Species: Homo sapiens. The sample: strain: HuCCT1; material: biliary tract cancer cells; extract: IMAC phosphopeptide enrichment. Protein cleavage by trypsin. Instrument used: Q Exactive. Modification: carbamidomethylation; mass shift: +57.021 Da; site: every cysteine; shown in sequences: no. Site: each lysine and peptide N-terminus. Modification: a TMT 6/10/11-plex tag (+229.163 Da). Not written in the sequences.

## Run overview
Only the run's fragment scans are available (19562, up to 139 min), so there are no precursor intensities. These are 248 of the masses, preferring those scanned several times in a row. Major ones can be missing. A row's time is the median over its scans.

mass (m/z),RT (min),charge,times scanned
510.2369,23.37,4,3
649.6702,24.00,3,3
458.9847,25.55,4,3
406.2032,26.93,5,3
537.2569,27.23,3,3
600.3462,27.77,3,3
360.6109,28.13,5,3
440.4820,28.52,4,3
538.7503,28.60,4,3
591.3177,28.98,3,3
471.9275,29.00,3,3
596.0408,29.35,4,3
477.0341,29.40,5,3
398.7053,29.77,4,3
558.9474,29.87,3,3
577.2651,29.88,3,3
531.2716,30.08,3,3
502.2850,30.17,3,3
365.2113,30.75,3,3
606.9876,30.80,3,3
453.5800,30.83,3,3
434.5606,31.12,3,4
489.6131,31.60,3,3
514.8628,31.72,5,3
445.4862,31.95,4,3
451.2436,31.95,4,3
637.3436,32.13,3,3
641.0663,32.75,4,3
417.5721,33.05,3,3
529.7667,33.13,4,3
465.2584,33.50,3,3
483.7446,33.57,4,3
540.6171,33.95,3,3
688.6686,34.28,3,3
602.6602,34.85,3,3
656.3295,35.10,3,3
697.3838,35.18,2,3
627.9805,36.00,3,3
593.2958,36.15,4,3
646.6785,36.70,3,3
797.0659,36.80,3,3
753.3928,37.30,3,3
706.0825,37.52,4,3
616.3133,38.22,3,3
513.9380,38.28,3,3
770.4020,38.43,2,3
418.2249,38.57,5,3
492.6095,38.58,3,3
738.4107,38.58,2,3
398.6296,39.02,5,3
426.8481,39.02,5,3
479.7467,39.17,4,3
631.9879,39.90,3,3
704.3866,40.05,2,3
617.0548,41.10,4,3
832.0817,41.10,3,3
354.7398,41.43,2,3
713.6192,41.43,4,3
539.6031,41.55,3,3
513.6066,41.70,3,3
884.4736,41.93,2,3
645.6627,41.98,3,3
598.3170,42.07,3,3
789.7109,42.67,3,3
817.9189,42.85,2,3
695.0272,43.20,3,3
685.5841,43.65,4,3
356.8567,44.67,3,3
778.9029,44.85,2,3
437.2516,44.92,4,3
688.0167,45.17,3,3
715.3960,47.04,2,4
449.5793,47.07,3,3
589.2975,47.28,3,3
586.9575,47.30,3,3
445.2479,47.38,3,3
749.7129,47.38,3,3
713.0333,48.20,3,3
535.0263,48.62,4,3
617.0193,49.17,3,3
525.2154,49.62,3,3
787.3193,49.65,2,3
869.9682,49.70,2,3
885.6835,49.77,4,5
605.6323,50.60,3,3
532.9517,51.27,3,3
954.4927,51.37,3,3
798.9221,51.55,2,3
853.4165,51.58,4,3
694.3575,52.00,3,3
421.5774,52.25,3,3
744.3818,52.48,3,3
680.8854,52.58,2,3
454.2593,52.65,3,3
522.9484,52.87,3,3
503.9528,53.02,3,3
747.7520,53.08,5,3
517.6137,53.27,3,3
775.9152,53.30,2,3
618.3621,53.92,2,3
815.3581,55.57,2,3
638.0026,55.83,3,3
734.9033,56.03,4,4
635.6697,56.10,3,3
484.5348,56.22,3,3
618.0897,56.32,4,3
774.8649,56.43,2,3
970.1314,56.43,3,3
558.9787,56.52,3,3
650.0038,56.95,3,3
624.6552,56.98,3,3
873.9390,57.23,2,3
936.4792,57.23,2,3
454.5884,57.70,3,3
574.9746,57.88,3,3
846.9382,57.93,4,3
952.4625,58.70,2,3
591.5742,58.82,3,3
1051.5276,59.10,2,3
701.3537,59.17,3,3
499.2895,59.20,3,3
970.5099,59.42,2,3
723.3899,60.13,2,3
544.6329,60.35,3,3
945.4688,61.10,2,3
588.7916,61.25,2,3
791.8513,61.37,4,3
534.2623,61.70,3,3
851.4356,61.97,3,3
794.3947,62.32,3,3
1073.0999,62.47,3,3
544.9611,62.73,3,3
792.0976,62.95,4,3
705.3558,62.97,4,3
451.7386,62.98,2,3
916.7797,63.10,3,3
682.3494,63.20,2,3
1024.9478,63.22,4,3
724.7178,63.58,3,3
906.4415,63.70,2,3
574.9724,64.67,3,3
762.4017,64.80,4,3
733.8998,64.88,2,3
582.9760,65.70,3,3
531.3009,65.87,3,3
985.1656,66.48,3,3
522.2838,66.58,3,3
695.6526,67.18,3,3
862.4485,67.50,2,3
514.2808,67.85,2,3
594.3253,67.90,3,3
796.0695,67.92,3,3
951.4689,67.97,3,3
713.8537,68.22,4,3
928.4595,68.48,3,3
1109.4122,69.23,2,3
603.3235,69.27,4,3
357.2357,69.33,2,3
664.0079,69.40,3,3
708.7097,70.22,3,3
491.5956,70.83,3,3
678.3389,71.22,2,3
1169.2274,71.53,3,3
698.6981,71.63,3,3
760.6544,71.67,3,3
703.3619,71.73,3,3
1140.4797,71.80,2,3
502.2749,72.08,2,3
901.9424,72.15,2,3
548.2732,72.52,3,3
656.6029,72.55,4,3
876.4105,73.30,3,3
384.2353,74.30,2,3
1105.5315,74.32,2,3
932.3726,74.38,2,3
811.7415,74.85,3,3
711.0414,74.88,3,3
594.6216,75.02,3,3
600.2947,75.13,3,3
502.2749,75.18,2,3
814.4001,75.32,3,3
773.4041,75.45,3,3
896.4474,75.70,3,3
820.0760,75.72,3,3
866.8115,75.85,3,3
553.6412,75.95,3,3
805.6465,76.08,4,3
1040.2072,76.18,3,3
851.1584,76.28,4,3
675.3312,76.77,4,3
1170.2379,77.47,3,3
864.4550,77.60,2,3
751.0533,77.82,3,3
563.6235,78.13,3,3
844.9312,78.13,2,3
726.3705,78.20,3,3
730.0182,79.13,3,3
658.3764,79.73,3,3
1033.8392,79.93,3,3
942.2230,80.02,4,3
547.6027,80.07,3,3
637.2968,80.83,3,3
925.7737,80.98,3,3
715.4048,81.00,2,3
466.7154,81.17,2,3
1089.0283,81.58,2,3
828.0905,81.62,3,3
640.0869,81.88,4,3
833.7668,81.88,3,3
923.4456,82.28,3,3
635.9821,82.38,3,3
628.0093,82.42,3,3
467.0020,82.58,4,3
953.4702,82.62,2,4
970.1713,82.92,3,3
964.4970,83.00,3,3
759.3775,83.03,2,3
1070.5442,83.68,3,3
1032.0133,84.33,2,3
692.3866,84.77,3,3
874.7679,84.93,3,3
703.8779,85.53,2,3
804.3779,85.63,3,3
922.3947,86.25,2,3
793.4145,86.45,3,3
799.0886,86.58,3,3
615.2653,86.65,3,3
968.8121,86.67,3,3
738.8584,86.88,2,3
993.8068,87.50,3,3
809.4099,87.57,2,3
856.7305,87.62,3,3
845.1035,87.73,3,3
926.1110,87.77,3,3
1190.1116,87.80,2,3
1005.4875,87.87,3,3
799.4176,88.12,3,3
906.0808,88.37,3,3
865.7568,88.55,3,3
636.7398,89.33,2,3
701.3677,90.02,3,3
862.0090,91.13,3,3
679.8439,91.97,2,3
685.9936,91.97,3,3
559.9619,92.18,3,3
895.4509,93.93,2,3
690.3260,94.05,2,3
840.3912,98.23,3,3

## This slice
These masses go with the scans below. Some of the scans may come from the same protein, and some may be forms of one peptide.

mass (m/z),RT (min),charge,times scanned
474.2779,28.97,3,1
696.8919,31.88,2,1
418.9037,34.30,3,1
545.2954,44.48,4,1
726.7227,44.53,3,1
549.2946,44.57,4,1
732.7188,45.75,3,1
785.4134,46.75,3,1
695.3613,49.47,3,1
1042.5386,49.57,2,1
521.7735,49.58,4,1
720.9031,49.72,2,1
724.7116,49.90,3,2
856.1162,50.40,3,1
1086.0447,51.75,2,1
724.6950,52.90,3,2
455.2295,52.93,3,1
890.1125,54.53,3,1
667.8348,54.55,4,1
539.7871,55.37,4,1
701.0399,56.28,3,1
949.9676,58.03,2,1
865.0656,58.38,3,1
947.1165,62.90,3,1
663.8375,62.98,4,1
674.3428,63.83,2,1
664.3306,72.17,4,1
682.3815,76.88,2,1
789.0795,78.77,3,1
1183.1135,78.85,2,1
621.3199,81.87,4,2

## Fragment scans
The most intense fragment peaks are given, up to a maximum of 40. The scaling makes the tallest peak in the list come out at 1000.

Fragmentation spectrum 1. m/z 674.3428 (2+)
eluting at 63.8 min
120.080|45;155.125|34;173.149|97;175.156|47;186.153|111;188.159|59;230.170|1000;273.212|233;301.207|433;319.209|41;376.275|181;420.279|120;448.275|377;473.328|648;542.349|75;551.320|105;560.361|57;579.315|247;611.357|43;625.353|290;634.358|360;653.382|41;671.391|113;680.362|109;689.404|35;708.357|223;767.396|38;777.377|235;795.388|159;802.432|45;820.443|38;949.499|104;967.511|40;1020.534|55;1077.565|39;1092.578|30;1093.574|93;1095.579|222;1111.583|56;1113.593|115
Possible sequences:
* AFMES(ph)PK | very strong
Fragment assignments:
120.080|45 immonium F;155.125|34 ?;173.149|97 ?;175.156|47 ?;186.153|111 ?;188.159|59 ?;230.170|1000 whole tag;273.212|233 a1;301.207|433 b1;319.209|41 ?;376.275|181 y1;420.279|120 a2;448.275|377 b2;473.328|648 y2;542.349|75 y3-H3PO4;551.320|105 a3;560.361|57 ?;579.315|247 b3;611.357|43 ?;625.353|290 precursor-H3PO4²⁺;634.358|360 ?;653.382|41 ?;671.391|113 y4-H3PO4;680.362|109 a4;689.404|35 ?;708.357|223 b4;767.396|38 ?;777.377|235 b5-H3PO4;795.388|159 ?;802.432|45 y5-H3PO4;820.443|38 ?;949.499|104 y6-H3PO4;967.511|40 ?;1020.534|55 ?;1077.565|39 ?;1092.578|30 ?;1093.574|93 ?;1095.579|222 ?;1111.583|56 ?;1113.593|115 ?

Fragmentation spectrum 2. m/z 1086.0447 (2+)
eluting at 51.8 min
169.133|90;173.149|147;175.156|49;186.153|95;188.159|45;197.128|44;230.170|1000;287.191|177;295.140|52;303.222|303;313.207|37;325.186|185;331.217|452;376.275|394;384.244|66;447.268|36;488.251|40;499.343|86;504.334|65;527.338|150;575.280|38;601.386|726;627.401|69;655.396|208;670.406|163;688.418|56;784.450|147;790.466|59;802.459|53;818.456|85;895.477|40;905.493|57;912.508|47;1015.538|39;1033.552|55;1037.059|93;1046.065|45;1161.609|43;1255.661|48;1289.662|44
Possible sequences:
* TPVQYSQQQNS(ph)PQK | very strong
Fragment assignments:
169.133|90 PV-CO internal;173.149|147 ?;175.156|49 ?;186.153|95 ?;188.159|45 ?;197.128|44 PV internal;230.170|1000 whole tag;287.191|177 ?;295.140|52 ?;303.222|303 a1;313.207|37 ?;325.186|185 PVQ internal;331.217|452 b1;376.275|394 y1;384.244|66 ?;447.268|36 ?;488.251|40 PVQY internal;499.343|86 a3;504.334|65 y2;527.338|150 b3;575.280|38 PVQYS internal;601.386|726 y3;627.401|69 a4;655.396|208 b4;670.406|163 y4-H3PO4;688.418|56 ?;784.450|147 y5-H3PO4;790.466|59 a5;802.459|53 ?;818.456|85 b5;895.477|40 ?;905.493|57 b6;912.508|47 y6-H3PO4;1015.538|39 b7-H2O;1033.552|55 b7;1037.059|93 precursor-H3PO4²⁺;1046.065|45 ?;1161.609|43 b8;1255.661|48 y9-H3PO4;1289.662|44 b9

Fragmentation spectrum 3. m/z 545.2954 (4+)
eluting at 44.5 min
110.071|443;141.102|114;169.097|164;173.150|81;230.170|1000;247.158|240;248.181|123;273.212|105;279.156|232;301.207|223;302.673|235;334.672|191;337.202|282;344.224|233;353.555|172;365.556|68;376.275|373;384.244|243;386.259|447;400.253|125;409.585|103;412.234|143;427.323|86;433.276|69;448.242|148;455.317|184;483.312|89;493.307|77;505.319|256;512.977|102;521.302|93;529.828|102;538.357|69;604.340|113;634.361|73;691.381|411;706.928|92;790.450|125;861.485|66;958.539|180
Possible sequences:
* AM(ox)HT(ph)PKPAVGEEK | very strong
Fragment assignments:
110.071|443 immonium H;141.102|114 ?;169.097|164 ?;173.150|81 ?;230.170|1000 whole tag;247.158|240 ?;248.181|123 ?;273.212|105 a1;279.156|232 ?;301.207|223 b1;302.673|235 ?;334.672|191 b4-H3PO4²⁺;337.202|282 ?;344.224|233 ?;353.555|172 ?;365.556|68 ?;376.275|373 y1;384.244|243 b2-CH4SO;386.259|447 ?;400.253|125 ?;409.585|103 ?;412.234|143 ?;427.323|86 ?;433.276|69 ?;448.242|148 b2;455.317|184 ?;483.312|89 ?;493.307|77 ?;505.319|256 y2;512.977|102 ?;521.302|93 b3-CH4SO;529.828|102 ?;538.357|69 ?;604.340|113 ?;634.361|73 y3;691.381|411 y4;706.928|92 y9²⁺;790.450|125 y5;861.485|66 y6;958.539|180 y7

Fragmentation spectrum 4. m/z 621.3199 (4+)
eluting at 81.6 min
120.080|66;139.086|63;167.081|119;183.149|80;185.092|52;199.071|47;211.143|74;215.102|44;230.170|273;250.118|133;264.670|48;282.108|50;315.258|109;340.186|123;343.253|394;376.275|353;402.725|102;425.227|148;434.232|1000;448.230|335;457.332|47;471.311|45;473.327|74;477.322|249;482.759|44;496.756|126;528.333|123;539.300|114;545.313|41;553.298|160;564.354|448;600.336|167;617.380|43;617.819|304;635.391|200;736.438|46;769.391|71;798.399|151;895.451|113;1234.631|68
Possible sequences:
* IPCES(ph)PPLEVVDTTASTK | very strong
Fragment assignments:
120.080|66 ?;139.086|63 ?;167.081|119 ?;183.149|80 ?;185.092|52 ?;199.071|47 ?;211.143|74 ?;215.102|44 ?;230.170|273 whole tag;250.118|133 ?;264.670|48 ?;282.108|50 ?;315.258|109 a1;340.186|123 PLE internal;343.253|394 b1;376.275|353 y1;402.725|102 ?;425.227|148 ?;434.232|1000 ?;448.230|335 ?;457.332|47 ?;471.311|45 ?;473.327|74 ?;477.322|249 y2;482.759|44 ?;496.756|126 ?;528.333|123 ?;539.300|114 ?;545.313|41 ?;553.298|160 ?;564.354|448 y3;600.336|167 b3;617.380|43 y4-H2O;617.819|304 ?;635.391|200 y4;736.438|46 y5;769.391|71 ?;798.399|151 b5-H3PO4;895.451|113 b6-H3PO4;1234.631|68 b9-H3PO4

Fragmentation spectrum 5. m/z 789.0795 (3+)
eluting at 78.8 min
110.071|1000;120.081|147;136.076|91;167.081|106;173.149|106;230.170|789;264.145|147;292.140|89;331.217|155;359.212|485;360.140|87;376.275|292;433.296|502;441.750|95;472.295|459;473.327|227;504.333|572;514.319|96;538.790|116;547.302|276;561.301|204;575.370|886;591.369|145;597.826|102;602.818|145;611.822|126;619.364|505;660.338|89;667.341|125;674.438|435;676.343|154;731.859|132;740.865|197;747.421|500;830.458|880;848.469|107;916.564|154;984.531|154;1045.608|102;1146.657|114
Possible sequences:
* ELFQT(ph)PGHTEELVAAGK | strong
Fragment assignments:
110.071|1000 immonium H;120.081|147 immonium F;136.076|91 ?;167.081|106 ?;173.149|106 ?;230.170|789 whole tag;264.145|147 ?;292.140|89 PGH internal;331.217|155 a1;359.212|485 b1;360.140|87 TEE internal;376.275|292 y1;433.296|502 y2;441.750|95 ?;472.295|459 b2;473.327|227 ?;504.333|572 y3;514.319|96 ?;538.790|116 ?;547.302|276 ?;561.301|204 b8-H3PO4²⁺;575.370|886 y4;591.369|145 a3;597.826|102 ?;602.818|145 ?;611.822|126 b9-H3PO4²⁺;619.364|505 b3;660.338|89 ?;667.341|125 ?;674.438|435 y5;676.343|154 b10-H3PO4²⁺;731.859|132 ?;740.865|197 b11-H3PO4²⁺;747.421|500 b4;830.458|880 b5-H3PO4;848.469|107 ?;916.564|154 y7;984.531|154 b7-H3PO4;1045.608|102 y8;1146.657|114 y9

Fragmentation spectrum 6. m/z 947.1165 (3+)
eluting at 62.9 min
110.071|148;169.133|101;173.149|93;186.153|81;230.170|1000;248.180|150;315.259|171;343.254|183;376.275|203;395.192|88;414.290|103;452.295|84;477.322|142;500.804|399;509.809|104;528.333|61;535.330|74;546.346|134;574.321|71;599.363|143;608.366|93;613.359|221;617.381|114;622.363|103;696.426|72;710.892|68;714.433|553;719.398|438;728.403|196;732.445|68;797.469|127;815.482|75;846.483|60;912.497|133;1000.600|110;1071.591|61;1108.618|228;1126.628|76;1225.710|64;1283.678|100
Possible sequences:
* IACKS(ph)PQPDPVDT(ph)PAS(ph)TK | strong
Fragment assignments:
110.071|148 ?;169.133|101 ?;173.149|93 ?;186.153|81 ?;230.170|1000 whole tag;248.180|150 ?;315.259|171 a1;343.254|183 b1;376.275|203 y1;395.192|88 ?;414.290|103 b2;452.295|84 ?;477.322|142 y2;500.804|399 b5-H3PO4²⁺;509.809|104 ?;528.333|61 ?;535.330|74 ?;546.346|134 y3-H3PO4;574.321|71 b3;599.363|143 ?;608.366|93 ?;613.359|221 b7-H3PO4²⁺;617.381|114 y4-H3PO4;622.363|103 ?;696.426|72 ?;710.892|68 ?;714.433|553 y5-H3PO4;719.398|438 b9-H3PO4²⁺;728.403|196 ?;732.445|68 ?;797.469|127 ?;815.482|75 ?;846.483|60 ?;912.497|133 ?;1000.600|110 b5-H3PO4;1071.591|61 ?;1108.618|228 ?;1126.628|76 ?;1225.710|64 b7-H3PO4;1283.678|100 ?

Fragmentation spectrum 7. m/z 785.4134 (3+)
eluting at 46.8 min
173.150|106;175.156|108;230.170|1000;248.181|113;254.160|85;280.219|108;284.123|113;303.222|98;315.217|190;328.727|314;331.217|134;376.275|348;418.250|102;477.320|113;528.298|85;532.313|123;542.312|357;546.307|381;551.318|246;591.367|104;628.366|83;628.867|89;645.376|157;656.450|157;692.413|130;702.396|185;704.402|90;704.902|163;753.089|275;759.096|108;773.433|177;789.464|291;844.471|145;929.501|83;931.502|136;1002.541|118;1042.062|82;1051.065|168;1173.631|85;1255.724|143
Possible sequences:
* KS(ph)PQSDPADTPTNTK | strong
Fragment assignments:
173.150|106 ?;175.156|108 ?;230.170|1000 whole tag;248.181|113 ?;254.160|85 ?;280.219|108 ?;284.123|113 DPA internal;303.222|98 ?;315.217|190 ?;328.727|314 b2-H3PO4²⁺;331.217|134 ?;376.275|348 y1;418.250|102 ?;477.320|113 y2;528.298|85 ?;532.313|123 ?;542.312|357 b6-H3PO4²⁺;546.307|381 ?;551.318|246 ?;591.367|104 y3;628.366|83 ?;628.867|89 ?;645.376|157 ?;656.450|157 b2-H3PO4;692.413|130 y4;702.396|185 ?;704.402|90 ?;704.902|163 ?;753.089|275 ?;759.096|108 ?;773.433|177 ?;789.464|291 y5;844.471|145 ?;929.501|83 ?;931.502|136 ?;1002.541|118 ?;1042.062|82 ?;1051.065|168 ?;1173.631|85 y9;1255.724|143 ?

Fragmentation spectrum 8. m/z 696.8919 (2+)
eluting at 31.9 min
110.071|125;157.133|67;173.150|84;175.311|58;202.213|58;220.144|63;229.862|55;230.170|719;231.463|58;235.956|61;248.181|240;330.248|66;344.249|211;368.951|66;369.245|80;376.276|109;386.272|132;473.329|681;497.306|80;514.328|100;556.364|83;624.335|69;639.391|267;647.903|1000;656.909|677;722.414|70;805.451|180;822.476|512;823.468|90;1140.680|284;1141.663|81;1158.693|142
Possible sequences:
* RQPQT(ph)PK | very strong
Fragment assignments:
110.071|125 ?;157.133|67 ?;173.150|84 ?;175.311|58 ?;202.213|58 ?;220.144|63 ?;229.862|55 ?;230.170|719 whole tag;231.463|58 ?;235.956|61 ?;248.181|240 ?;330.248|66 ?;344.249|211 ?;368.951|66 ?;369.245|80 ?;376.276|109 y1;386.272|132 b1;473.329|681 y2;497.306|80 b2-NH3;514.328|100 b2;556.364|83 y3-H3PO4;624.335|69 ?;639.391|267 ?;647.903|1000 precursor-H3PO4²⁺;656.909|677 ?;722.414|70 b4-NH3;805.451|180 ?;822.476|512 b5-H3PO4;823.468|90 ?;1140.680|284 ?;1141.663|81 ?;1158.693|142 ?

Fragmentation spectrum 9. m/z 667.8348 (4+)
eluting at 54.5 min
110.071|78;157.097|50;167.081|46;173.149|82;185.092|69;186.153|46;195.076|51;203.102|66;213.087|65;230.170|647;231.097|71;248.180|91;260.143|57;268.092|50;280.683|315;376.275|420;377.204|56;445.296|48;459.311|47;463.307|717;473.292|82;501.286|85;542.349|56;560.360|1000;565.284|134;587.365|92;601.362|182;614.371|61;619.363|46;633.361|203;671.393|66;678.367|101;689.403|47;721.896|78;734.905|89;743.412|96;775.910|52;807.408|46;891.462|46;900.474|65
Possible sequences:
* M(ox)TSLETKTS(ph)DTETEPSK | weak
* M(ox)TSLETKT(ph)SDTETEPSK | very weak
* M(ox)TSLETKTSDT(ph)ETEPSK | very weak
* M(ox)TSLETKTSDTET(ph)EPSK | very weak
Too few site-determining ions to place the modification firmly.
Fragment assignments, taking the likeliest candidate:
110.071|78 ?;157.097|50 PS-CO internal;167.081|46 PS-H2O internal;173.149|82 ?;185.092|69 PS internal;186.153|46 ?;195.076|51 ?;203.102|66 ET-CO internal;213.087|65 ET-H2O internal;230.170|647 whole tag;231.097|71 ET internal;248.180|91 ?;260.143|57 ?;268.092|50 ?;280.683|315 y3²⁺;376.275|420 y1;377.204|56 b1;445.296|48 y2-H2O;459.311|47 TK internal;463.307|717 y2;473.292|82 ?;501.286|85 b3-CH4SO;542.349|56 y3-H2O;560.360|1000 y3;565.284|134 b3;587.365|92 ?;601.362|182 ?;614.371|61 b4-CH4SO;619.363|46 ?;633.361|203 b7²⁺;671.393|66 y4-H2O;678.367|101 b4;689.403|47 y4;721.896|78 ?;734.905|89 ?;743.412|96 b5-CH4SO;775.910|52 b10-H3PO4²⁺;807.408|46 b5;891.462|46 ?;900.474|65 ?

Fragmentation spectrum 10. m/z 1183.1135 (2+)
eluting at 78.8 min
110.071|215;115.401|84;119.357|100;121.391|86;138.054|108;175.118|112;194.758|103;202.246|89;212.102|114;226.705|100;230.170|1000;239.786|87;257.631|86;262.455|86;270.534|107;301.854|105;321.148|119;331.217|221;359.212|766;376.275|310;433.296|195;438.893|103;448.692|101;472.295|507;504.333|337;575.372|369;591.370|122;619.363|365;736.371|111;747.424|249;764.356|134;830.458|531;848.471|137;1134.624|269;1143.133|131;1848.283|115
Same neutral mass as scan 5, in a different charge state and at about the same time. A modification may sit on another residue here, which would move the fragments between the two sites. Shared peaks include scan 5's b1, b2, b3, b4, y1, y2, y3 and y4.
Possible sequences:
* ELFQTPGHT(ph)EELVAAGK | strong
* ELFQT(ph)PGHTEELVAAGK | very weak
Too few site-determining ions to place the modification firmly.
Fragment assignments, taking the likeliest candidate:
110.071|215 immonium H;115.401|84 ?;119.357|100 ?;121.391|86 ?;138.054|108 ?;175.118|112 ?;194.758|103 ?;202.246|89 ?;212.102|114 ?;226.705|100 ?;230.170|1000 whole tag;239.786|87 ?;257.631|86 ?;262.455|86 ?;270.534|107 ?;301.854|105 ?;321.148|119 ?;331.217|221 a1;359.212|766 b1;376.275|310 y1;433.296|195 y2;438.893|103 ?;448.692|101 ?;472.295|507 b2;504.333|337 y3;575.372|369 y4;591.370|122 a3;619.363|365 b3;736.371|111 ?;747.424|249 b4;764.356|134 ?;830.458|531 b5-H2O;848.471|137 b5;1134.624|269 ?;1143.133|131 ?;1848.283|115 ?

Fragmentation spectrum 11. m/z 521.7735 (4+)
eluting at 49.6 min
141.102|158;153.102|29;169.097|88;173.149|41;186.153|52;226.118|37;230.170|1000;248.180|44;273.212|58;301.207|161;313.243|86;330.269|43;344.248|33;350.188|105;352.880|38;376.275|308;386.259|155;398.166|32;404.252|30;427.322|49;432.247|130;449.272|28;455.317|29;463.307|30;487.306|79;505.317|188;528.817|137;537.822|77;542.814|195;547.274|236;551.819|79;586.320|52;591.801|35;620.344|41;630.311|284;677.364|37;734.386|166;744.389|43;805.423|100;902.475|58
Possible sequences:
* AMDT(ph)PKPAGGDEK | very strong
Fragment assignments:
141.102|158 PA-CO internal;153.102|29 ?;169.097|88 PA internal;173.149|41 ?;186.153|52 ?;226.118|37 PAG internal;230.170|1000 whole tag;248.180|44 ?;273.212|58 a1;301.207|161 b1;313.243|86 ?;330.269|43 ?;344.248|33 ?;350.188|105 ?;352.880|38 ?;376.275|308 y1;386.259|155 ?;398.166|32 PAGGD internal;404.252|30 a2;427.322|49 PK-CO internal;432.247|130 b2;449.272|28 ?;455.317|29 PK internal;463.307|30 ?;487.306|79 y2-H2O;505.317|188 y2;528.817|137 ?;537.822|77 ?;542.814|195 b6-H3PO4²⁺;547.274|236 b3;551.819|79 ?;586.320|52 ?;591.801|35 b6²⁺;620.344|41 y3;630.311|284 b4-H3PO4;677.364|37 y4;734.386|166 y5;744.389|43 ?;805.423|100 y6;902.475|58 y7

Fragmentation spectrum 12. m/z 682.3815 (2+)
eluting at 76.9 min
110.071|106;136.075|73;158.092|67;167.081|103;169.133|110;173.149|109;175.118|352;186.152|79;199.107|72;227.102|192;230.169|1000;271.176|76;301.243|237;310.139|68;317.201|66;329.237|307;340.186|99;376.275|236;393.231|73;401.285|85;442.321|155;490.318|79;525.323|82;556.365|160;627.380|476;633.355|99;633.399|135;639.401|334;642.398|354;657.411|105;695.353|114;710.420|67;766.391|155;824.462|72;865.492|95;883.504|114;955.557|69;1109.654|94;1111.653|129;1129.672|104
Possible sequences:
* VINT(ph)PEILR | very strong
Fragment assignments:
110.071|106 ?;136.075|73 ?;158.092|67 y1-NH3;167.081|103 ?;169.133|110 ?;173.149|109 ?;175.118|352 y1;186.152|79 ?;199.107|72 PE-CO internal;227.102|192 PE internal;230.169|1000 whole tag;271.176|76 y2-NH3;301.243|237 a1;310.139|68 ?;317.201|66 ?;329.237|307 b1;340.186|99 PEI internal;376.275|236 ?;393.231|73 ?;401.285|85 y3;442.321|155 b2;490.318|79 ?;525.323|82 ?;556.365|160 b3;627.380|476 y5;633.355|99 ?;633.399|135 ?;639.401|334 b4-H3PO4;642.398|354 ?;657.411|105 ?;695.353|114 ?;710.420|67 y6-H3PO4;766.391|155 ?;824.462|72 y7-H3PO4;865.492|95 b6-H3PO4;883.504|114 ?;955.557|69 ?;1109.654|94 ?;1111.653|129 ?;1129.672|104 ?

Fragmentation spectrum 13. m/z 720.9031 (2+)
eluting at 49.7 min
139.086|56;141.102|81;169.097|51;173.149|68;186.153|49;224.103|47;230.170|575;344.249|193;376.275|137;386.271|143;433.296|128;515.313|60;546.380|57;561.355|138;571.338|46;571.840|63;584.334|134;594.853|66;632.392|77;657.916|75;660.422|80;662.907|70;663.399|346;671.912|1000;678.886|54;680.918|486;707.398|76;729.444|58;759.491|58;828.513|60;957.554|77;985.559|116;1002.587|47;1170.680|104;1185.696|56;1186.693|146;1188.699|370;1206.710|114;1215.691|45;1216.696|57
Possible sequences:
* RES(ph)VNLGK | very strong
Fragment assignments:
139.086|56 ?;141.102|81 ?;169.097|51 ?;173.149|68 ?;186.153|49 ?;224.103|47 ?;230.170|575 whole tag;344.249|193 ?;376.275|137 y1;386.271|143 b1;433.296|128 y2;515.313|60 b2;546.380|57 y3;561.355|138 ?;571.338|46 ?;571.840|63 ?;584.334|134 b3-H3PO4;594.853|66 ?;632.392|77 ?;657.916|75 ?;660.422|80 y4;662.907|70 ?;663.399|346 ?;671.912|1000 precursor-H3PO4²⁺;678.886|54 ?;680.918|486 ?;707.398|76 ?;729.444|58 ?;759.491|58 y5;828.513|60 y6-H3PO4;957.554|77 y7-H3PO4;985.559|116 ?;1002.587|47 ?;1170.680|104 ?;1185.696|56 ?;1186.693|146 ?;1188.699|370 ?;1206.710|114 ?;1215.691|45 ?;1216.696|57 ?

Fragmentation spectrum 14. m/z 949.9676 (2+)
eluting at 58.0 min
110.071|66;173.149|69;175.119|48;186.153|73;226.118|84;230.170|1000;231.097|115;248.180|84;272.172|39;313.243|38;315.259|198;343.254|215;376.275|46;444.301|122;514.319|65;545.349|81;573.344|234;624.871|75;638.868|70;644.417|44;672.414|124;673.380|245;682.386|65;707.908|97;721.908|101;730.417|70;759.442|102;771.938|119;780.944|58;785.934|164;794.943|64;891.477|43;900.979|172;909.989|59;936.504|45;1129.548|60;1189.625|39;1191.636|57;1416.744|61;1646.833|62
Possible sequences:
* ITEVSCKS(ph)PQPD | very strong
Fragment assignments:
110.071|66 ?;173.149|69 ?;175.119|48 ?;186.153|73 ?;226.118|84 PQ internal;230.170|1000 whole tag;231.097|115 y2;248.180|84 ?;272.172|39 ?;313.243|38 ?;315.259|198 a1;343.254|215 b1;376.275|46 ?;444.301|122 b2;514.319|65 ?;545.349|81 a3;573.344|234 b3;624.871|75 ?;638.868|70 b7²⁺;644.417|44 a4;672.414|124 b4;673.380|245 b8-H3PO4²⁺;682.386|65 ?;707.908|97 ?;721.908|101 b9-H3PO4²⁺;730.417|70 ?;759.442|102 b5;771.938|119 ?;780.944|58 ?;785.934|164 b10-H3PO4²⁺;794.943|64 ?;891.477|43 ?;900.979|172 precursor-H3PO4²⁺;909.989|59 ?;936.504|45 ?;1129.548|60 y8-H3PO4;1189.625|39 ?;1191.636|57 ?;1416.744|61 ?;1646.833|62 ?

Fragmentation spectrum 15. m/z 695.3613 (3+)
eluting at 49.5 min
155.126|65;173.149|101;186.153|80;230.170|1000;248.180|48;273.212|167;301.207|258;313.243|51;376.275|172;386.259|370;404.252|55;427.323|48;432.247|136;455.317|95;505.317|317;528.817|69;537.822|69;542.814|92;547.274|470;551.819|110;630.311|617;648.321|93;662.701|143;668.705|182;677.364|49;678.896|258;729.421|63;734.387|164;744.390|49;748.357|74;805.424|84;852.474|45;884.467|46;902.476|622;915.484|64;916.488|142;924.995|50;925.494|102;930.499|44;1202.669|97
The same neutral mass as scan 11, in a different charge state and at about the same time. Recurring here: scan 11's b2, b3, y1, y2, y4, y5, y6 and y7.
Possible sequences:
* AMDT(ph)PKPAGGDEK | very strong
Fragment assignments:
155.126|65 ?;173.149|101 ?;186.153|80 ?;230.170|1000 whole tag;248.180|48 ?;273.212|167 a1;301.207|258 b1;313.243|51 ?;376.275|172 y1;386.259|370 ?;404.252|55 a2;427.323|48 PK-CO internal;432.247|136 b2;455.317|95 PK internal;505.317|317 y2;528.817|69 ?;537.822|69 ?;542.814|92 b6-H3PO4²⁺;547.274|470 b3;551.819|110 ?;630.311|617 b4-H3PO4;648.321|93 ?;662.701|143 precursor-H3PO4³⁺;668.705|182 ?;677.364|49 y4;678.896|258 y9²⁺;729.421|63 ?;734.387|164 y5;744.390|49 ?;748.357|74 ?;805.424|84 y6;852.474|45 ?;884.467|46 y7-H2O;902.476|622 y7;915.484|64 ?;916.488|142 ?;924.995|50 ?;925.494|102 ?;930.499|44 ?;1202.669|97 ?

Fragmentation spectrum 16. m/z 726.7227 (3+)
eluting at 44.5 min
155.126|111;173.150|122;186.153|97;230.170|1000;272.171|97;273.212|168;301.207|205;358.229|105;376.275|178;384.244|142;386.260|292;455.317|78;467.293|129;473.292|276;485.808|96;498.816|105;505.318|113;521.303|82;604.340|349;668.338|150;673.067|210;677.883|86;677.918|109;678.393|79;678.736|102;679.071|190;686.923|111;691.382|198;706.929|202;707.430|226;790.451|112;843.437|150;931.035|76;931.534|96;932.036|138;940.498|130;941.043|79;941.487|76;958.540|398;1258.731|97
Same neutral mass as scan 3, at another charge and at about the same time. Shared peaks include that scan's b1, y1, y2, y4, y5, y7 and y9²⁺.
Possible sequences:
* AM(ox)HT(ph)PKPAVGEEK | very strong
Fragment assignments:
155.126|111 ?;173.150|122 ?;186.153|97 ?;230.170|1000 whole tag;272.171|97 ?;273.212|168 a1;301.207|205 b1;358.229|105 ?;376.275|178 y1;384.244|142 b2-CH4SO;386.260|292 ?;455.317|78 ?;467.293|129 ?;473.292|276 ?;485.808|96 ?;498.816|105 ?;505.318|113 y2;521.303|82 b3-CH4SO;604.340|349 ?;668.338|150 b4-H3PO4;673.067|210 ?;677.883|86 ?;677.918|109 ?;678.393|79 ?;678.736|102 ?;679.071|190 ?;686.923|111 ?;691.382|198 y4;706.929|202 y9²⁺;707.430|226 y9²⁺ isotope;790.451|112 y5;843.437|150 ?;931.035|76 ?;931.534|96 ?;932.036|138 ?;940.498|130 ?;941.043|79 ?;941.487|76 ?;958.540|398 y7;1258.731|97 ?

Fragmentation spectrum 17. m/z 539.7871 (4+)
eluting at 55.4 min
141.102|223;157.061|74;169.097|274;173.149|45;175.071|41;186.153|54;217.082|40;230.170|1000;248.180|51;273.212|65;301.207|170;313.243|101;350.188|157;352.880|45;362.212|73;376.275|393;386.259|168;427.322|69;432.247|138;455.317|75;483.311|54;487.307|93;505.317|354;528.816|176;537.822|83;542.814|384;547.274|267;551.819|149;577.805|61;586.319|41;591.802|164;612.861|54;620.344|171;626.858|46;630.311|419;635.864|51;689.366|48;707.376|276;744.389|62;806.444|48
Possible sequences:
* AMDT(ph)PKPAVSDEK | very strong
Fragment assignments:
141.102|223 PA-CO internal;157.061|74 ?;169.097|274 PA internal;173.149|45 ?;175.071|41 ?;186.153|54 ?;217.082|40 ?;230.170|1000 whole tag;248.180|51 ?;273.212|65 a1;301.207|170 b1;313.243|101 ?;350.188|157 ?;352.880|45 ?;362.212|73 ?;376.275|393 y1;386.259|168 ?;427.322|69 PK-CO internal;432.247|138 b2;455.317|75 PK internal;483.311|54 ?;487.307|93 y2-H2O;505.317|354 y2;528.816|176 ?;537.822|83 ?;542.814|384 b6-H3PO4²⁺;547.274|267 b3;551.819|149 ?;577.805|61 ?;586.319|41 ?;591.802|164 b6²⁺;612.861|54 ?;620.344|171 y3;626.858|46 b8-H3PO4²⁺;630.311|419 b4-H3PO4;635.864|51 ?;689.366|48 y4-H2O;707.376|276 y4;744.389|62 ?;806.444|48 y5

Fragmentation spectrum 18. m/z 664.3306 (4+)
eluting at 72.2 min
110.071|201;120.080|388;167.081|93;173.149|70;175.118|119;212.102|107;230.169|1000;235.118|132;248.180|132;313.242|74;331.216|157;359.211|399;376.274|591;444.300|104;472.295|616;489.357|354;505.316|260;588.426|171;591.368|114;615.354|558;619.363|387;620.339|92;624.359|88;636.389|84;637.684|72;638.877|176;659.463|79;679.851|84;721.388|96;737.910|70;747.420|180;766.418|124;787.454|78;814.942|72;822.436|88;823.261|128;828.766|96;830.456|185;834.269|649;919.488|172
Possible sequences:
* ELFQT(ph)PGT(ph)DKPTTDEK | very strong
Fragment assignments:
110.071|201 ?;120.080|388 immonium F;167.081|93 ?;173.149|70 ?;175.118|119 ?;212.102|107 ?;230.169|1000 whole tag;235.118|132 ?;248.180|132 ?;313.242|74 ?;331.216|157 a1;359.211|399 b1;376.274|591 y1;444.300|104 a2;472.295|616 b2;489.357|354 ?;505.316|260 y2;588.426|171 ?;591.368|114 a3;615.354|558 ?;619.363|387 b3;620.339|92 y3;624.359|88 ?;636.389|84 ?;637.684|72 ?;638.877|176 y7²⁺;659.463|79 ?;679.851|84 ?;721.388|96 y4;737.910|70 y9-H3PO4²⁺;747.420|180 b4;766.418|124 y10-H3PO4²⁺;787.454|78 ?;814.942|72 y11-H3PO4²⁺;822.436|88 y5;823.261|128 ?;828.766|96 ?;830.456|185 b5-H3PO4;834.269|649 ?;919.488|172 y6

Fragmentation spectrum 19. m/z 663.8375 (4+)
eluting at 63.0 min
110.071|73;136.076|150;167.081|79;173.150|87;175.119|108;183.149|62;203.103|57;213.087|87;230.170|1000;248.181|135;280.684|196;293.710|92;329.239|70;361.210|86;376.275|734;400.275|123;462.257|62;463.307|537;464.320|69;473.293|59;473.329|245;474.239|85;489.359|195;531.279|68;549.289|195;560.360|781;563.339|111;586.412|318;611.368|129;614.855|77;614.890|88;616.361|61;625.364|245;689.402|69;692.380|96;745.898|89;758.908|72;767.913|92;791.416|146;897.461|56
Possible sequences:
* MTSLETKTS(ph)DTETEPSK | weak
* MTSLETKT(ph)SDTETEPSK | very weak
* MTSLET(ph)KTSDTETEPSK | very weak
* MTSLETKTSDT(ph)ETEPSK | very weak
Too few site-determining ions to place the modification firmly.
Fragment assignments, taking the likeliest candidate:
110.071|73 ?;136.076|150 ?;167.081|79 ?;173.150|87 ?;175.119|108 ?;183.149|62 ?;203.103|57 ?;213.087|87 ?;230.170|1000 whole tag;248.181|135 ?;280.684|196 y3²⁺;293.710|92 ?;329.239|70 ?;361.210|86 b1;376.275|734 y1;400.275|123 ?;462.257|62 b2;463.307|537 y2;464.320|69 ?;473.293|59 ?;473.329|245 ?;474.239|85 ?;489.359|195 ?;531.279|68 b3-H2O;549.289|195 b3;560.360|781 y3;563.339|111 ?;586.412|318 ?;611.368|129 ?;614.855|77 ?;614.890|88 ?;616.361|61 b7-H2O²⁺;625.364|245 b7²⁺;689.402|69 y4;692.380|96 ?;745.898|89 ?;758.908|72 ?;767.913|92 b10-H3PO4²⁺;791.416|146 b5;897.461|56 ?

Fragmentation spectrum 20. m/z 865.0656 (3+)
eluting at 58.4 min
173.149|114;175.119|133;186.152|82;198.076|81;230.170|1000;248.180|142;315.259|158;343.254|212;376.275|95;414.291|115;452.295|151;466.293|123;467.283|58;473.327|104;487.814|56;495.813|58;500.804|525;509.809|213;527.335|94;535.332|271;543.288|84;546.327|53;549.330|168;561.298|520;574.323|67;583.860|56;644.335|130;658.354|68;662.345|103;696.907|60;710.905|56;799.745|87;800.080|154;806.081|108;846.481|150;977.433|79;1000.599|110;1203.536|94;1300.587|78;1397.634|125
Possible sequences:
* IACKS(ph)PPPESMDT(ph)PTSTR | moderate
* IACKS(ph)PPPES(ph)MDTPTSTR | very weak
Too few site-determining ions to place the modification firmly.
Fragment assignments, taking the likeliest candidate:
173.149|114 ?;175.119|133 y1;186.152|82 ?;198.076|81 ?;230.170|1000 whole tag;248.180|142 ?;315.259|158 a1;343.254|212 b1;376.275|95 ?;414.291|115 b2;452.295|151 ?;466.293|123 b4²⁺;467.283|58 ?;473.327|104 ?;487.814|56 ?;495.813|58 ?;500.804|525 b5-H3PO4²⁺;509.809|213 ?;527.335|94 ?;535.332|271 ?;543.288|84 y5-H2O;546.327|53 a3;549.330|168 b6-H3PO4²⁺;561.298|520 y5;574.323|67 b3;583.860|56 ?;644.335|130 y6-H3PO4;658.354|68 ?;662.345|103 ?;696.907|60 ?;710.905|56 b9-H3PO4²⁺;799.745|87 ?;800.080|154 ?;806.081|108 ?;846.481|150 ?;977.433|79 y9-H3PO4;1000.599|110 b5-H3PO4;1203.536|94 y11-H3PO4;1300.587|78 y12-H3PO4;1397.634|125 y13-H3PO4

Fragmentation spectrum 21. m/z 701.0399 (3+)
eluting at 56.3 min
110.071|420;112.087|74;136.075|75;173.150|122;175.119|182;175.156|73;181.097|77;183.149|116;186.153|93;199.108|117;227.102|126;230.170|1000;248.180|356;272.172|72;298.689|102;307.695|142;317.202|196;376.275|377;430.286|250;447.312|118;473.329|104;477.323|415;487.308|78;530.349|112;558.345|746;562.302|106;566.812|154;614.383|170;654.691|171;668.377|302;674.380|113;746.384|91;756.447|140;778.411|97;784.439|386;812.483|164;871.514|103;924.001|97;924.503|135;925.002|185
Possible sequences:
* SLQPEPINT(ph)PTHTK | very strong
Fragment assignments:
110.071|420 immonium H;112.087|74 ?;136.075|75 ?;173.150|122 ?;175.119|182 ?;175.156|73 ?;181.097|77 PT-H2O internal;183.149|116 ?;186.153|93 ?;199.108|117 PT internal;227.102|126 PE internal;230.170|1000 whole tag;248.180|356 ?;272.172|72 ?;298.689|102 y3-H2O²⁺;307.695|142 y3²⁺;317.202|196 b1;376.275|377 y1;430.286|250 b2;447.312|118 ?;473.329|104 ?;477.323|415 y2;487.308|78 ?;530.349|112 a3;558.345|746 b3;562.302|106 ?;566.812|154 ?;614.383|170 y3;654.691|171 ?;668.377|302 precursor-H3PO4³⁺;674.380|113 ?;746.384|91 ?;756.447|140 a5;778.411|97 ?;784.439|386 b5;812.483|164 y5;871.514|103 ?;924.001|97 ?;924.503|135 ?;925.002|185 ?

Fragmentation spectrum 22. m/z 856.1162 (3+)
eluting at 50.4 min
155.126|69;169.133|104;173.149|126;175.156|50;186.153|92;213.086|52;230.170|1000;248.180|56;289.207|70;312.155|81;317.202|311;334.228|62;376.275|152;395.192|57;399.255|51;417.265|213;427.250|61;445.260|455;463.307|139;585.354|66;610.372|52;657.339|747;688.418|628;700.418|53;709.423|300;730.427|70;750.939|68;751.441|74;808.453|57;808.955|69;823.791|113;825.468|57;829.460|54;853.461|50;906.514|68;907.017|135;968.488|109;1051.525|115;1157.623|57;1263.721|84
Possible sequences:
* SQPDPVDT(ph)PTSSKPQSK | strong
Fragment assignments:
155.126|69 ?;169.133|104 ?;173.149|126 ?;175.156|50 ?;186.153|92 ?;213.086|52 PD internal;230.170|1000 whole tag;248.180|56 ?;289.207|70 a1;312.155|81 DPV internal;317.202|311 b1;334.228|62 ?;376.275|152 y1;395.192|57 ?;399.255|51 ?;417.265|213 a2;427.250|61 b2-H2O;445.260|455 b2;463.307|139 y2;585.354|66 ?;610.372|52 y7²⁺;657.339|747 b4;688.418|628 y4;700.418|53 y9-H2O²⁺;709.423|300 y9²⁺;730.427|70 PTSSK internal;750.939|68 y10-H3PO4²⁺;751.441|74 y10-H3PO4²⁺ isotope;808.453|57 y11-H3PO4²⁺;808.955|69 y11-H3PO4²⁺ isotope;823.791|113 ?;825.468|57 a6;829.460|54 ?;853.461|50 b6;906.514|68 y13-H3PO4²⁺;907.017|135 y13-H3PO4²⁺ isotope;968.488|109 b7;1051.525|115 b8-H3PO4;1157.623|57 ?;1263.721|84 ?

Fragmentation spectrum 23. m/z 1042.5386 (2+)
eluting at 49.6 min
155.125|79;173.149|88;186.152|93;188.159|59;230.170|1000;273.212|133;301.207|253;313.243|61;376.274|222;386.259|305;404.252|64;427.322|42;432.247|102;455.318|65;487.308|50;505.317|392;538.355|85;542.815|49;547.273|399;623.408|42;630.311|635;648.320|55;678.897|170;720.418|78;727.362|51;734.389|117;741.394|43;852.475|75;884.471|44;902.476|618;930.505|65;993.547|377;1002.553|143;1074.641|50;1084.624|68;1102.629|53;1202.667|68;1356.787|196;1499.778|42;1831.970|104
The same neutral mass as scan 15, at another charge and at about the same time. Recurring here: that scan's b1, b2, b3, y1, y2, y5, y7 and y9²⁺.
Possible sequences:
* AMDT(ph)PKPAGGDEK | very strong
Fragment assignments:
155.125|79 ?;173.149|88 ?;186.152|93 ?;188.159|59 ?;230.170|1000 whole tag;273.212|133 a1;301.207|253 b1;313.243|61 ?;376.274|222 y1;386.259|305 ?;404.252|64 a2;427.322|42 PK-CO internal;432.247|102 b2;455.318|65 PK internal;487.308|50 y2-H2O;505.317|392 y2;538.355|85 ?;542.815|49 b6-H3PO4²⁺;547.273|399 b3;623.408|42 PKPA internal;630.311|635 b4-H3PO4;648.320|55 ?;678.897|170 y9²⁺;720.418|78 y10-H3PO4²⁺;727.362|51 b5-H3PO4;734.389|117 y5;741.394|43 b11-H3PO4²⁺;852.475|75 ?;884.471|44 y7-H2O;902.476|618 y7;930.505|65 ?;993.547|377 precursor-H3PO4²⁺;1002.553|143 ?;1074.641|50 ?;1084.624|68 b6-H3PO4;1102.629|53 ?;1202.667|68 ?;1356.787|196 y9;1499.778|42 ?;1831.970|104 ?

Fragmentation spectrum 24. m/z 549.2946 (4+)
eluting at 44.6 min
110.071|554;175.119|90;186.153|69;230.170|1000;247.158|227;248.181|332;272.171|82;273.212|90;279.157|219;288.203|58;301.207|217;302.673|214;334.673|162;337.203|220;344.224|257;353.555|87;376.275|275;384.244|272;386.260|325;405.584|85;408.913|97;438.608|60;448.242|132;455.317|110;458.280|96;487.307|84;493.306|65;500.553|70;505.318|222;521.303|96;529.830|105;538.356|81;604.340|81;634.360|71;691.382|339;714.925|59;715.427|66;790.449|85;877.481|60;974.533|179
Possible sequences:
* AM(ox)HT(ph)PKPSVGEEK | very strong
Fragment assignments:
110.071|554 immonium H;175.119|90 ?;186.153|69 ?;230.170|1000 whole tag;247.158|227 ?;248.181|332 ?;272.171|82 ?;273.212|90 a1;279.157|219 ?;288.203|58 ?;301.207|217 b1;302.673|214 ?;334.673|162 b4-H3PO4²⁺;337.203|220 ?;344.224|257 ?;353.555|87 ?;376.275|275 y1;384.244|272 b2-CH4SO;386.260|325 ?;405.584|85 ?;408.913|97 ?;438.608|60 ?;448.242|132 b2;455.317|110 ?;458.280|96 ?;487.307|84 y2-H2O;493.306|65 ?;500.553|70 ?;505.318|222 y2;521.303|96 b3-CH4SO;529.830|105 ?;538.356|81 ?;604.340|81 ?;634.360|71 y3;691.382|339 y4;714.925|59 y9²⁺;715.427|66 y9²⁺ isotope;790.449|85 y5;877.481|60 y6;974.533|179 y7

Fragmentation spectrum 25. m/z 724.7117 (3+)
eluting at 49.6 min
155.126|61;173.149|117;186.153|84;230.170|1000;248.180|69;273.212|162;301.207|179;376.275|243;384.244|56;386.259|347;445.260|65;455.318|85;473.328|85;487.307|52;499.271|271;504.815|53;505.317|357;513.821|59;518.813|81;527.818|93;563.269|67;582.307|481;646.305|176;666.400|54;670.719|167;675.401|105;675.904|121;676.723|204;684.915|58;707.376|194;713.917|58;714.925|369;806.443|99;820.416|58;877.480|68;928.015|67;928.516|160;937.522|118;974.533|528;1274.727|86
Compared with scan 17, the neutral mass is about 15.99 Da heavier. The peaks in common include scan 17's b1, y1, y2, y4 and y5. Shifted by that mass: scan 17's b3 to 563.269.
Possible sequences:
* AM(ox)DT(ph)PKPAVSDEK | very strong
Fragment assignments:
155.126|61 ?;173.149|117 ?;186.153|84 ?;230.170|1000 whole tag;248.180|69 ?;273.212|162 a1;301.207|179 b1;376.275|243 y1;384.244|56 b2-CH4SO;386.259|347 ?;445.260|65 ?;455.318|85 ?;473.328|85 ?;487.307|52 y2-H2O;499.271|271 b3-CH4SO;504.815|53 ?;505.317|357 y2;513.821|59 ?;518.813|81 ?;527.818|93 ?;563.269|67 b3;582.307|481 ?;646.305|176 b4-H3PO4;666.400|54 y8²⁺;670.719|167 ?;675.401|105 ?;675.904|121 ?;676.723|204 ?;684.915|58 ?;707.376|194 y4;713.917|58 ?;714.925|369 y9²⁺;806.443|99 y5;820.416|58 ?;877.480|68 y6;928.015|67 ?;928.516|160 ?;937.522|118 ?;974.533|528 y7;1274.727|86 ?

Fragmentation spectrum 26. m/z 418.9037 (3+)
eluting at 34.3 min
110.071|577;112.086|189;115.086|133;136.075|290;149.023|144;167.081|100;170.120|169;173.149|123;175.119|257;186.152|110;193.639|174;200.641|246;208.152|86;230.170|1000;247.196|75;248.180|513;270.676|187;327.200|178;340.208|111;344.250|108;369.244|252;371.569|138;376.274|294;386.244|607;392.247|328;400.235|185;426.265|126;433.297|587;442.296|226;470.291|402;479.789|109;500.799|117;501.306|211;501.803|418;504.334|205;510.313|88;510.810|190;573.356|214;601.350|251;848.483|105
Possible sequences:
* RTPS(ph)AGK | strong
* RT(ph)PSAGK | very weak
Too few site-determining ions to place the modification firmly.
Fragment assignments, taking the likeliest candidate:
110.071|577 ?;112.086|189 immonium R-NH3;115.086|133 ?;136.075|290 ?;149.023|144 ?;167.081|100 ?;170.120|169 ?;173.149|123 ?;175.119|257 ?;186.152|110 ?;193.639|174 b1²⁺;200.641|246 ?;208.152|86 ?;230.170|1000 whole tag;247.196|75 ?;248.180|513 ?;270.676|187 ?;327.200|178 b4-H3PO4²⁺;340.208|111 ?;344.250|108 ?;369.244|252 ?;371.569|138 ?;376.274|294 y1;386.244|607 precursor-H3PO4³⁺;392.247|328 ?;400.235|185 ?;426.265|126 ?;433.297|587 y2;442.296|226 ?;470.291|402 b2-NH3;479.789|109 ?;500.799|117 ?;501.306|211 ?;501.803|418 ?;504.334|205 y3;510.313|88 ?;510.810|190 ?;573.356|214 y4-H3PO4;601.350|251 ?;848.483|105 ?

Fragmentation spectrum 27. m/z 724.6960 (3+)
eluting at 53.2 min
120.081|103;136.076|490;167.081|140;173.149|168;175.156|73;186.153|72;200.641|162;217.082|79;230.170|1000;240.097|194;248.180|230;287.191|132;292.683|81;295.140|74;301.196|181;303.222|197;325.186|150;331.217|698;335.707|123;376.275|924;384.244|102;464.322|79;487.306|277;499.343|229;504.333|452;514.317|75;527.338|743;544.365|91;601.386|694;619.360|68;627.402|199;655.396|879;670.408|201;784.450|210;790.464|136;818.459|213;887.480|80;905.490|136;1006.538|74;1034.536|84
Possible sequences:
* TPVQYSQQQNS(ph)PQK picked at isotope +1 | strong
Fragment assignments:
120.081|103 ?;136.076|490 immonium Y;167.081|140 ?;173.149|168 ?;175.156|73 ?;186.153|72 ?;200.641|162 ?;217.082|79 ?;230.170|1000 whole tag;240.097|194 ?;248.180|230 ?;287.191|132 ?;292.683|81 y3-NH3²⁺;295.140|74 ?;301.196|181 y3²⁺;303.222|197 a1;325.186|150 PVQ internal;331.217|698 b1;335.707|123 y4-H3PO4²⁺;376.275|924 y1;384.244|102 ?;464.322|79 ?;487.306|277 y2-NH3;499.343|229 a3;504.333|452 y2;514.317|75 ?;527.338|743 b3;544.365|91 ?;601.386|694 y3;619.360|68 ?;627.402|199 a4;655.396|879 b4;670.408|201 y4-H3PO4;784.450|210 y5-H3PO4;790.464|136 a5;818.459|213 b5;887.480|80 b6-H2O;905.490|136 b6;1006.538|74 ?;1034.536|84 ?

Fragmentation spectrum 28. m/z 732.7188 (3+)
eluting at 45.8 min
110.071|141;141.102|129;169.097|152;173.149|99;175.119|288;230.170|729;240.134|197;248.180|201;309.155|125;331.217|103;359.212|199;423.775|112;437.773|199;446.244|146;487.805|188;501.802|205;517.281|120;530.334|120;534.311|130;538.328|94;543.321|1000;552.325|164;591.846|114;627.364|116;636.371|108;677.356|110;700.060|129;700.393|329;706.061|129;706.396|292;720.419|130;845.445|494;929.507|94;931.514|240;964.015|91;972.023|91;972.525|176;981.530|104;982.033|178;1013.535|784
Possible sequences:
* ESAKQT(ph)PAPAASVTGSR | very strong
Fragment assignments:
110.071|141 ?;141.102|129 PA-CO internal;169.097|152 PA internal;173.149|99 ?;175.119|288 y1;230.170|729 whole tag;240.134|197 APA internal;248.180|201 ?;309.155|125 ?;331.217|103 a1;359.212|199 b1;423.775|112 ?;437.773|199 b4²⁺;446.244|146 b2;487.805|188 ?;501.802|205 b5²⁺;517.281|120 b3;530.334|120 ?;534.311|130 ?;538.328|94 ?;543.321|1000 b6-H3PO4²⁺;552.325|164 ?;591.846|114 b7-H3PO4²⁺;627.364|116 b8-H3PO4²⁺;636.371|108 ?;677.356|110 y7;700.060|129 precursor-H3PO4³⁺;700.393|329 ?;706.061|129 ?;706.396|292 ?;720.419|130 ?;845.445|494 y9;929.507|94 ?;931.514|240 ?;964.015|91 ?;972.023|91 ?;972.525|176 ?;981.530|104 ?;982.033|178 ?;1013.535|784 y11

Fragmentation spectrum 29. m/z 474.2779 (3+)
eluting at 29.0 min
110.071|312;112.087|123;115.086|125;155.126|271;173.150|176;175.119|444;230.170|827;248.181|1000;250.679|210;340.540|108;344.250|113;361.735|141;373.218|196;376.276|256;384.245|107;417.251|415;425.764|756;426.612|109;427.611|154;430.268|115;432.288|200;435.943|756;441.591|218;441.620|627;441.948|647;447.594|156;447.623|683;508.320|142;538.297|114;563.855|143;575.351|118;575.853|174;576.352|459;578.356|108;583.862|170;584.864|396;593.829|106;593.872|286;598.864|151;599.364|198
Possible sequences:
* RRPQT(ph)PK | strong
Fragment assignments:
110.071|312 ?;112.087|123 immonium R-NH3;115.086|125 ?;155.126|271 ?;173.150|176 ?;175.119|444 ?;230.170|827 whole tag;248.181|1000 ?;250.679|210 ?;340.540|108 ?;344.250|113 ?;361.735|141 ?;373.218|196 ?;376.276|256 y1;384.245|107 b4²⁺;417.251|415 ?;425.764|756 b5-H3PO4²⁺;426.612|109 ?;427.611|154 ?;430.268|115 ?;432.288|200 ?;435.943|756 ?;441.591|218 ?;441.620|627 precursor-H3PO4³⁺;441.948|647 ?;447.594|156 ?;447.623|683 ?;508.320|142 ?;538.297|114 ?;563.855|143 ?;575.351|118 ?;575.853|174 ?;576.352|459 ?;578.356|108 ?;583.862|170 ?;584.864|396 ?;593.829|106 ?;593.872|286 ?;598.864|151 ?;599.364|198 ?

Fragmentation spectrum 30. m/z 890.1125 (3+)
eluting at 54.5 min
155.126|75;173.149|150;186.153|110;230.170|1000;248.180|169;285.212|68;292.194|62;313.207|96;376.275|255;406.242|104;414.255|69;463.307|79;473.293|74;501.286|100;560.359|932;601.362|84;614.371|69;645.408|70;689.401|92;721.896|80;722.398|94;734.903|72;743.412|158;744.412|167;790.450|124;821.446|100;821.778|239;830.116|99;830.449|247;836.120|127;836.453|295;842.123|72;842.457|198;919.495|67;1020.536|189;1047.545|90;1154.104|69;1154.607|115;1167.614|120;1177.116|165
Possible sequences:
* M(ox)TS(ph)LETKTSDTETEPSK | very weak
* M(ox)T(ph)SLETKTSDTETEPSK | very weak
* M(ox)TSLETKTS(ph)DTETEPSK | very weak
* M(ox)TSLET(ph)KTSDTETEPSK | very weak
Too few site-determining ions to place the modification firmly.
Fragment assignments, taking the likeliest candidate:
155.126|75 ?;173.149|150 ?;186.153|110 ?;230.170|1000 whole tag;248.180|169 ?;285.212|68 ?;292.194|62 ?;313.207|96 ?;376.275|255 y1;406.242|104 ?;414.255|69 b2-CH4SO;463.307|79 y2;473.293|74 ?;501.286|100 ?;560.359|932 y3;601.362|84 ?;614.371|69 ?;645.408|70 ?;689.401|92 y4;721.896|80 ?;722.398|94 ?;734.903|72 ?;743.412|158 ?;744.412|167 ?;790.450|124 y5;821.446|100 ?;821.778|239 ?;830.116|99 ?;830.449|247 ?;836.120|127 ?;836.453|295 ?;842.123|72 ?;842.457|198 ?;919.495|67 y6;1020.536|189 y7;1047.545|90 ?;1154.104|69 ?;1154.607|115 ?;1167.614|120 ?;1177.116|165 ?

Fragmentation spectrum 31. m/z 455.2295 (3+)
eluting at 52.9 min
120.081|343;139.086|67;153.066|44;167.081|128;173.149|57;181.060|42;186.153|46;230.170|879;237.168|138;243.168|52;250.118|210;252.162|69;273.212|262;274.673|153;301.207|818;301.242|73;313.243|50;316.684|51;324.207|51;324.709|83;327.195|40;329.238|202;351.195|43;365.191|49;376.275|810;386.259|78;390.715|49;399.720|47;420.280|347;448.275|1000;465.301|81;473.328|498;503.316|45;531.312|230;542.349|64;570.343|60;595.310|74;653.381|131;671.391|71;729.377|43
Compared with scan 1, the neutral mass is about 16.00 Da heavier. Recurring here: that scan's b1, b2, y1 and y2. Moved by the same mass: scan 1's b3 to 595.310.
Possible sequences:
* AFM(ox)ES(ph)PK | very strong
Fragment assignments:
120.081|343 immonium F;139.086|67 ?;153.066|44 ?;167.081|128 ?;173.149|57 ?;181.060|42 ?;186.153|46 ?;230.170|879 whole tag;237.168|138 y2²⁺;243.168|52 ?;250.118|210 ?;252.162|69 ?;273.212|262 a1;274.673|153 ?;301.207|818 b1;301.242|73 ?;313.243|50 ?;316.684|51 ?;324.207|51 ?;324.709|83 ?;327.195|40 ?;329.238|202 ?;351.195|43 ?;365.191|49 ?;376.275|810 y1;386.259|78 ?;390.715|49 ?;399.720|47 ?;420.280|347 a2;448.275|1000 b2;465.301|81 ?;473.328|498 y2;503.316|45 ?;531.312|230 b3-CH4SO;542.349|64 y3-H3PO4;570.343|60 ?;595.310|74 b3;653.381|131 ?;671.391|71 y4-H3PO4;729.377|43 ?

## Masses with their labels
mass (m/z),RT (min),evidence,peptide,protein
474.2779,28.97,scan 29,RRPQT(ph)PK,MKI67
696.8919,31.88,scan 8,RQPQT(ph)PK,MKI67
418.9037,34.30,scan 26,RTPS(ph)AGK (site uncertain),MKI67
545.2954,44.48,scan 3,AM(ox)HT(ph)PKPAVGEEK,MKI67
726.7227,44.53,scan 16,AM(ox)HT(ph)PKPAVGEEK,MKI67
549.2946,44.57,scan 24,AM(ox)HT(ph)PKPSVGEEK,MKI67
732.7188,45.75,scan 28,ESAKQT(ph)PAPAASVTGSR,MKI67
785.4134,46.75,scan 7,KS(ph)PQSDPADTPTNTK,MKI67
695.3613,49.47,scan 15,AMDT(ph)PKPAGGDEK,MKI67
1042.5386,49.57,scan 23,AMDT(ph)PKPAGGDEK,MKI67
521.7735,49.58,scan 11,AMDT(ph)PKPAGGDEK,MKI67
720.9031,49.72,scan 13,RES(ph)VNLGK,MKI67
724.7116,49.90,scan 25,AM(ox)DT(ph)PKPAVSDEK,MKI67
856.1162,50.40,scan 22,SQPDPVDT(ph)PTSSKPQSK,MKI67
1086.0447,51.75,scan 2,TPVQYSQQQNS(ph)PQK,MKI67
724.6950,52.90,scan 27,TPVQYSQQQNS(ph)PQK picked at isotope +1,MKI67
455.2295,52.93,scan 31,AFM(ox)ES(ph)PK,MKI67
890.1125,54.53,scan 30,M(ox)TS(ph)LETKTSDTETEPSK (only a guess),"MKI67, if the peptide is right"
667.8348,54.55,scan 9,M(ox)TSLETKTS(ph)DTETEPSK (site uncertain),MKI67
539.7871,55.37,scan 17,AMDT(ph)PKPAVSDEK,MKI67
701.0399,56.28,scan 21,SLQPEPINT(ph)PTHTK,MKI67
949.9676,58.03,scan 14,ITEVSCKS(ph)PQPD,MKI67
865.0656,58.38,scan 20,IACKS(ph)PPPESMDT(ph)PTSTR (site uncertain),MKI67
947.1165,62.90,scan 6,IACKS(ph)PQPDPVDT(ph)PAS(ph)TK,MKI67
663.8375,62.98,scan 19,MTSLETKTS(ph)DTETEPSK (site uncertain),MKI67
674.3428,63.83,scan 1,AFMES(ph)PK,MKI67
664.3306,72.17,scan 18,ELFQT(ph)PGT(ph)DKPTTDEK,MKI67
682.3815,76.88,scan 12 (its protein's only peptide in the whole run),VINT(ph)PEILR,ADAM19 (rests on one peptide)
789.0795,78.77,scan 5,ELFQT(ph)PGHTEELVAAGK,MKI67
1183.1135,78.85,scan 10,ELFQTPGHT(ph)EELVAAGK (site uncertain),MKI67
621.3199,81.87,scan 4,IPCES(ph)PPLEVVDTTASTK,MKI67

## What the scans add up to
- Scans 1, 2, 3, 4, 5, 6, 7, 8, 9, 10, 11, 13, 14, 15, 16, 17, 18, 19, 20, 21, 22, 23, 24, 25, 26, 27, 28, 29 and 31: 21 peptides of Proliferation marker protein Ki-67 (MKI67, P46013). These scans cover residues 347-360, 372-379, 851-867, 1009-1022, 1229-1245, 1295-1307, 1331-1337, 1496-1512, 1530-1536, 1675-1681, 1781-1793, 1860-1874, 1976-1987, 2101-2118, 2265-2277, 2321-2336, 2340-2357, 2386-2398, 2422-2428, 2704-2721 and 2768-2784 of its 3256 residues. Scan 30 may belong here too.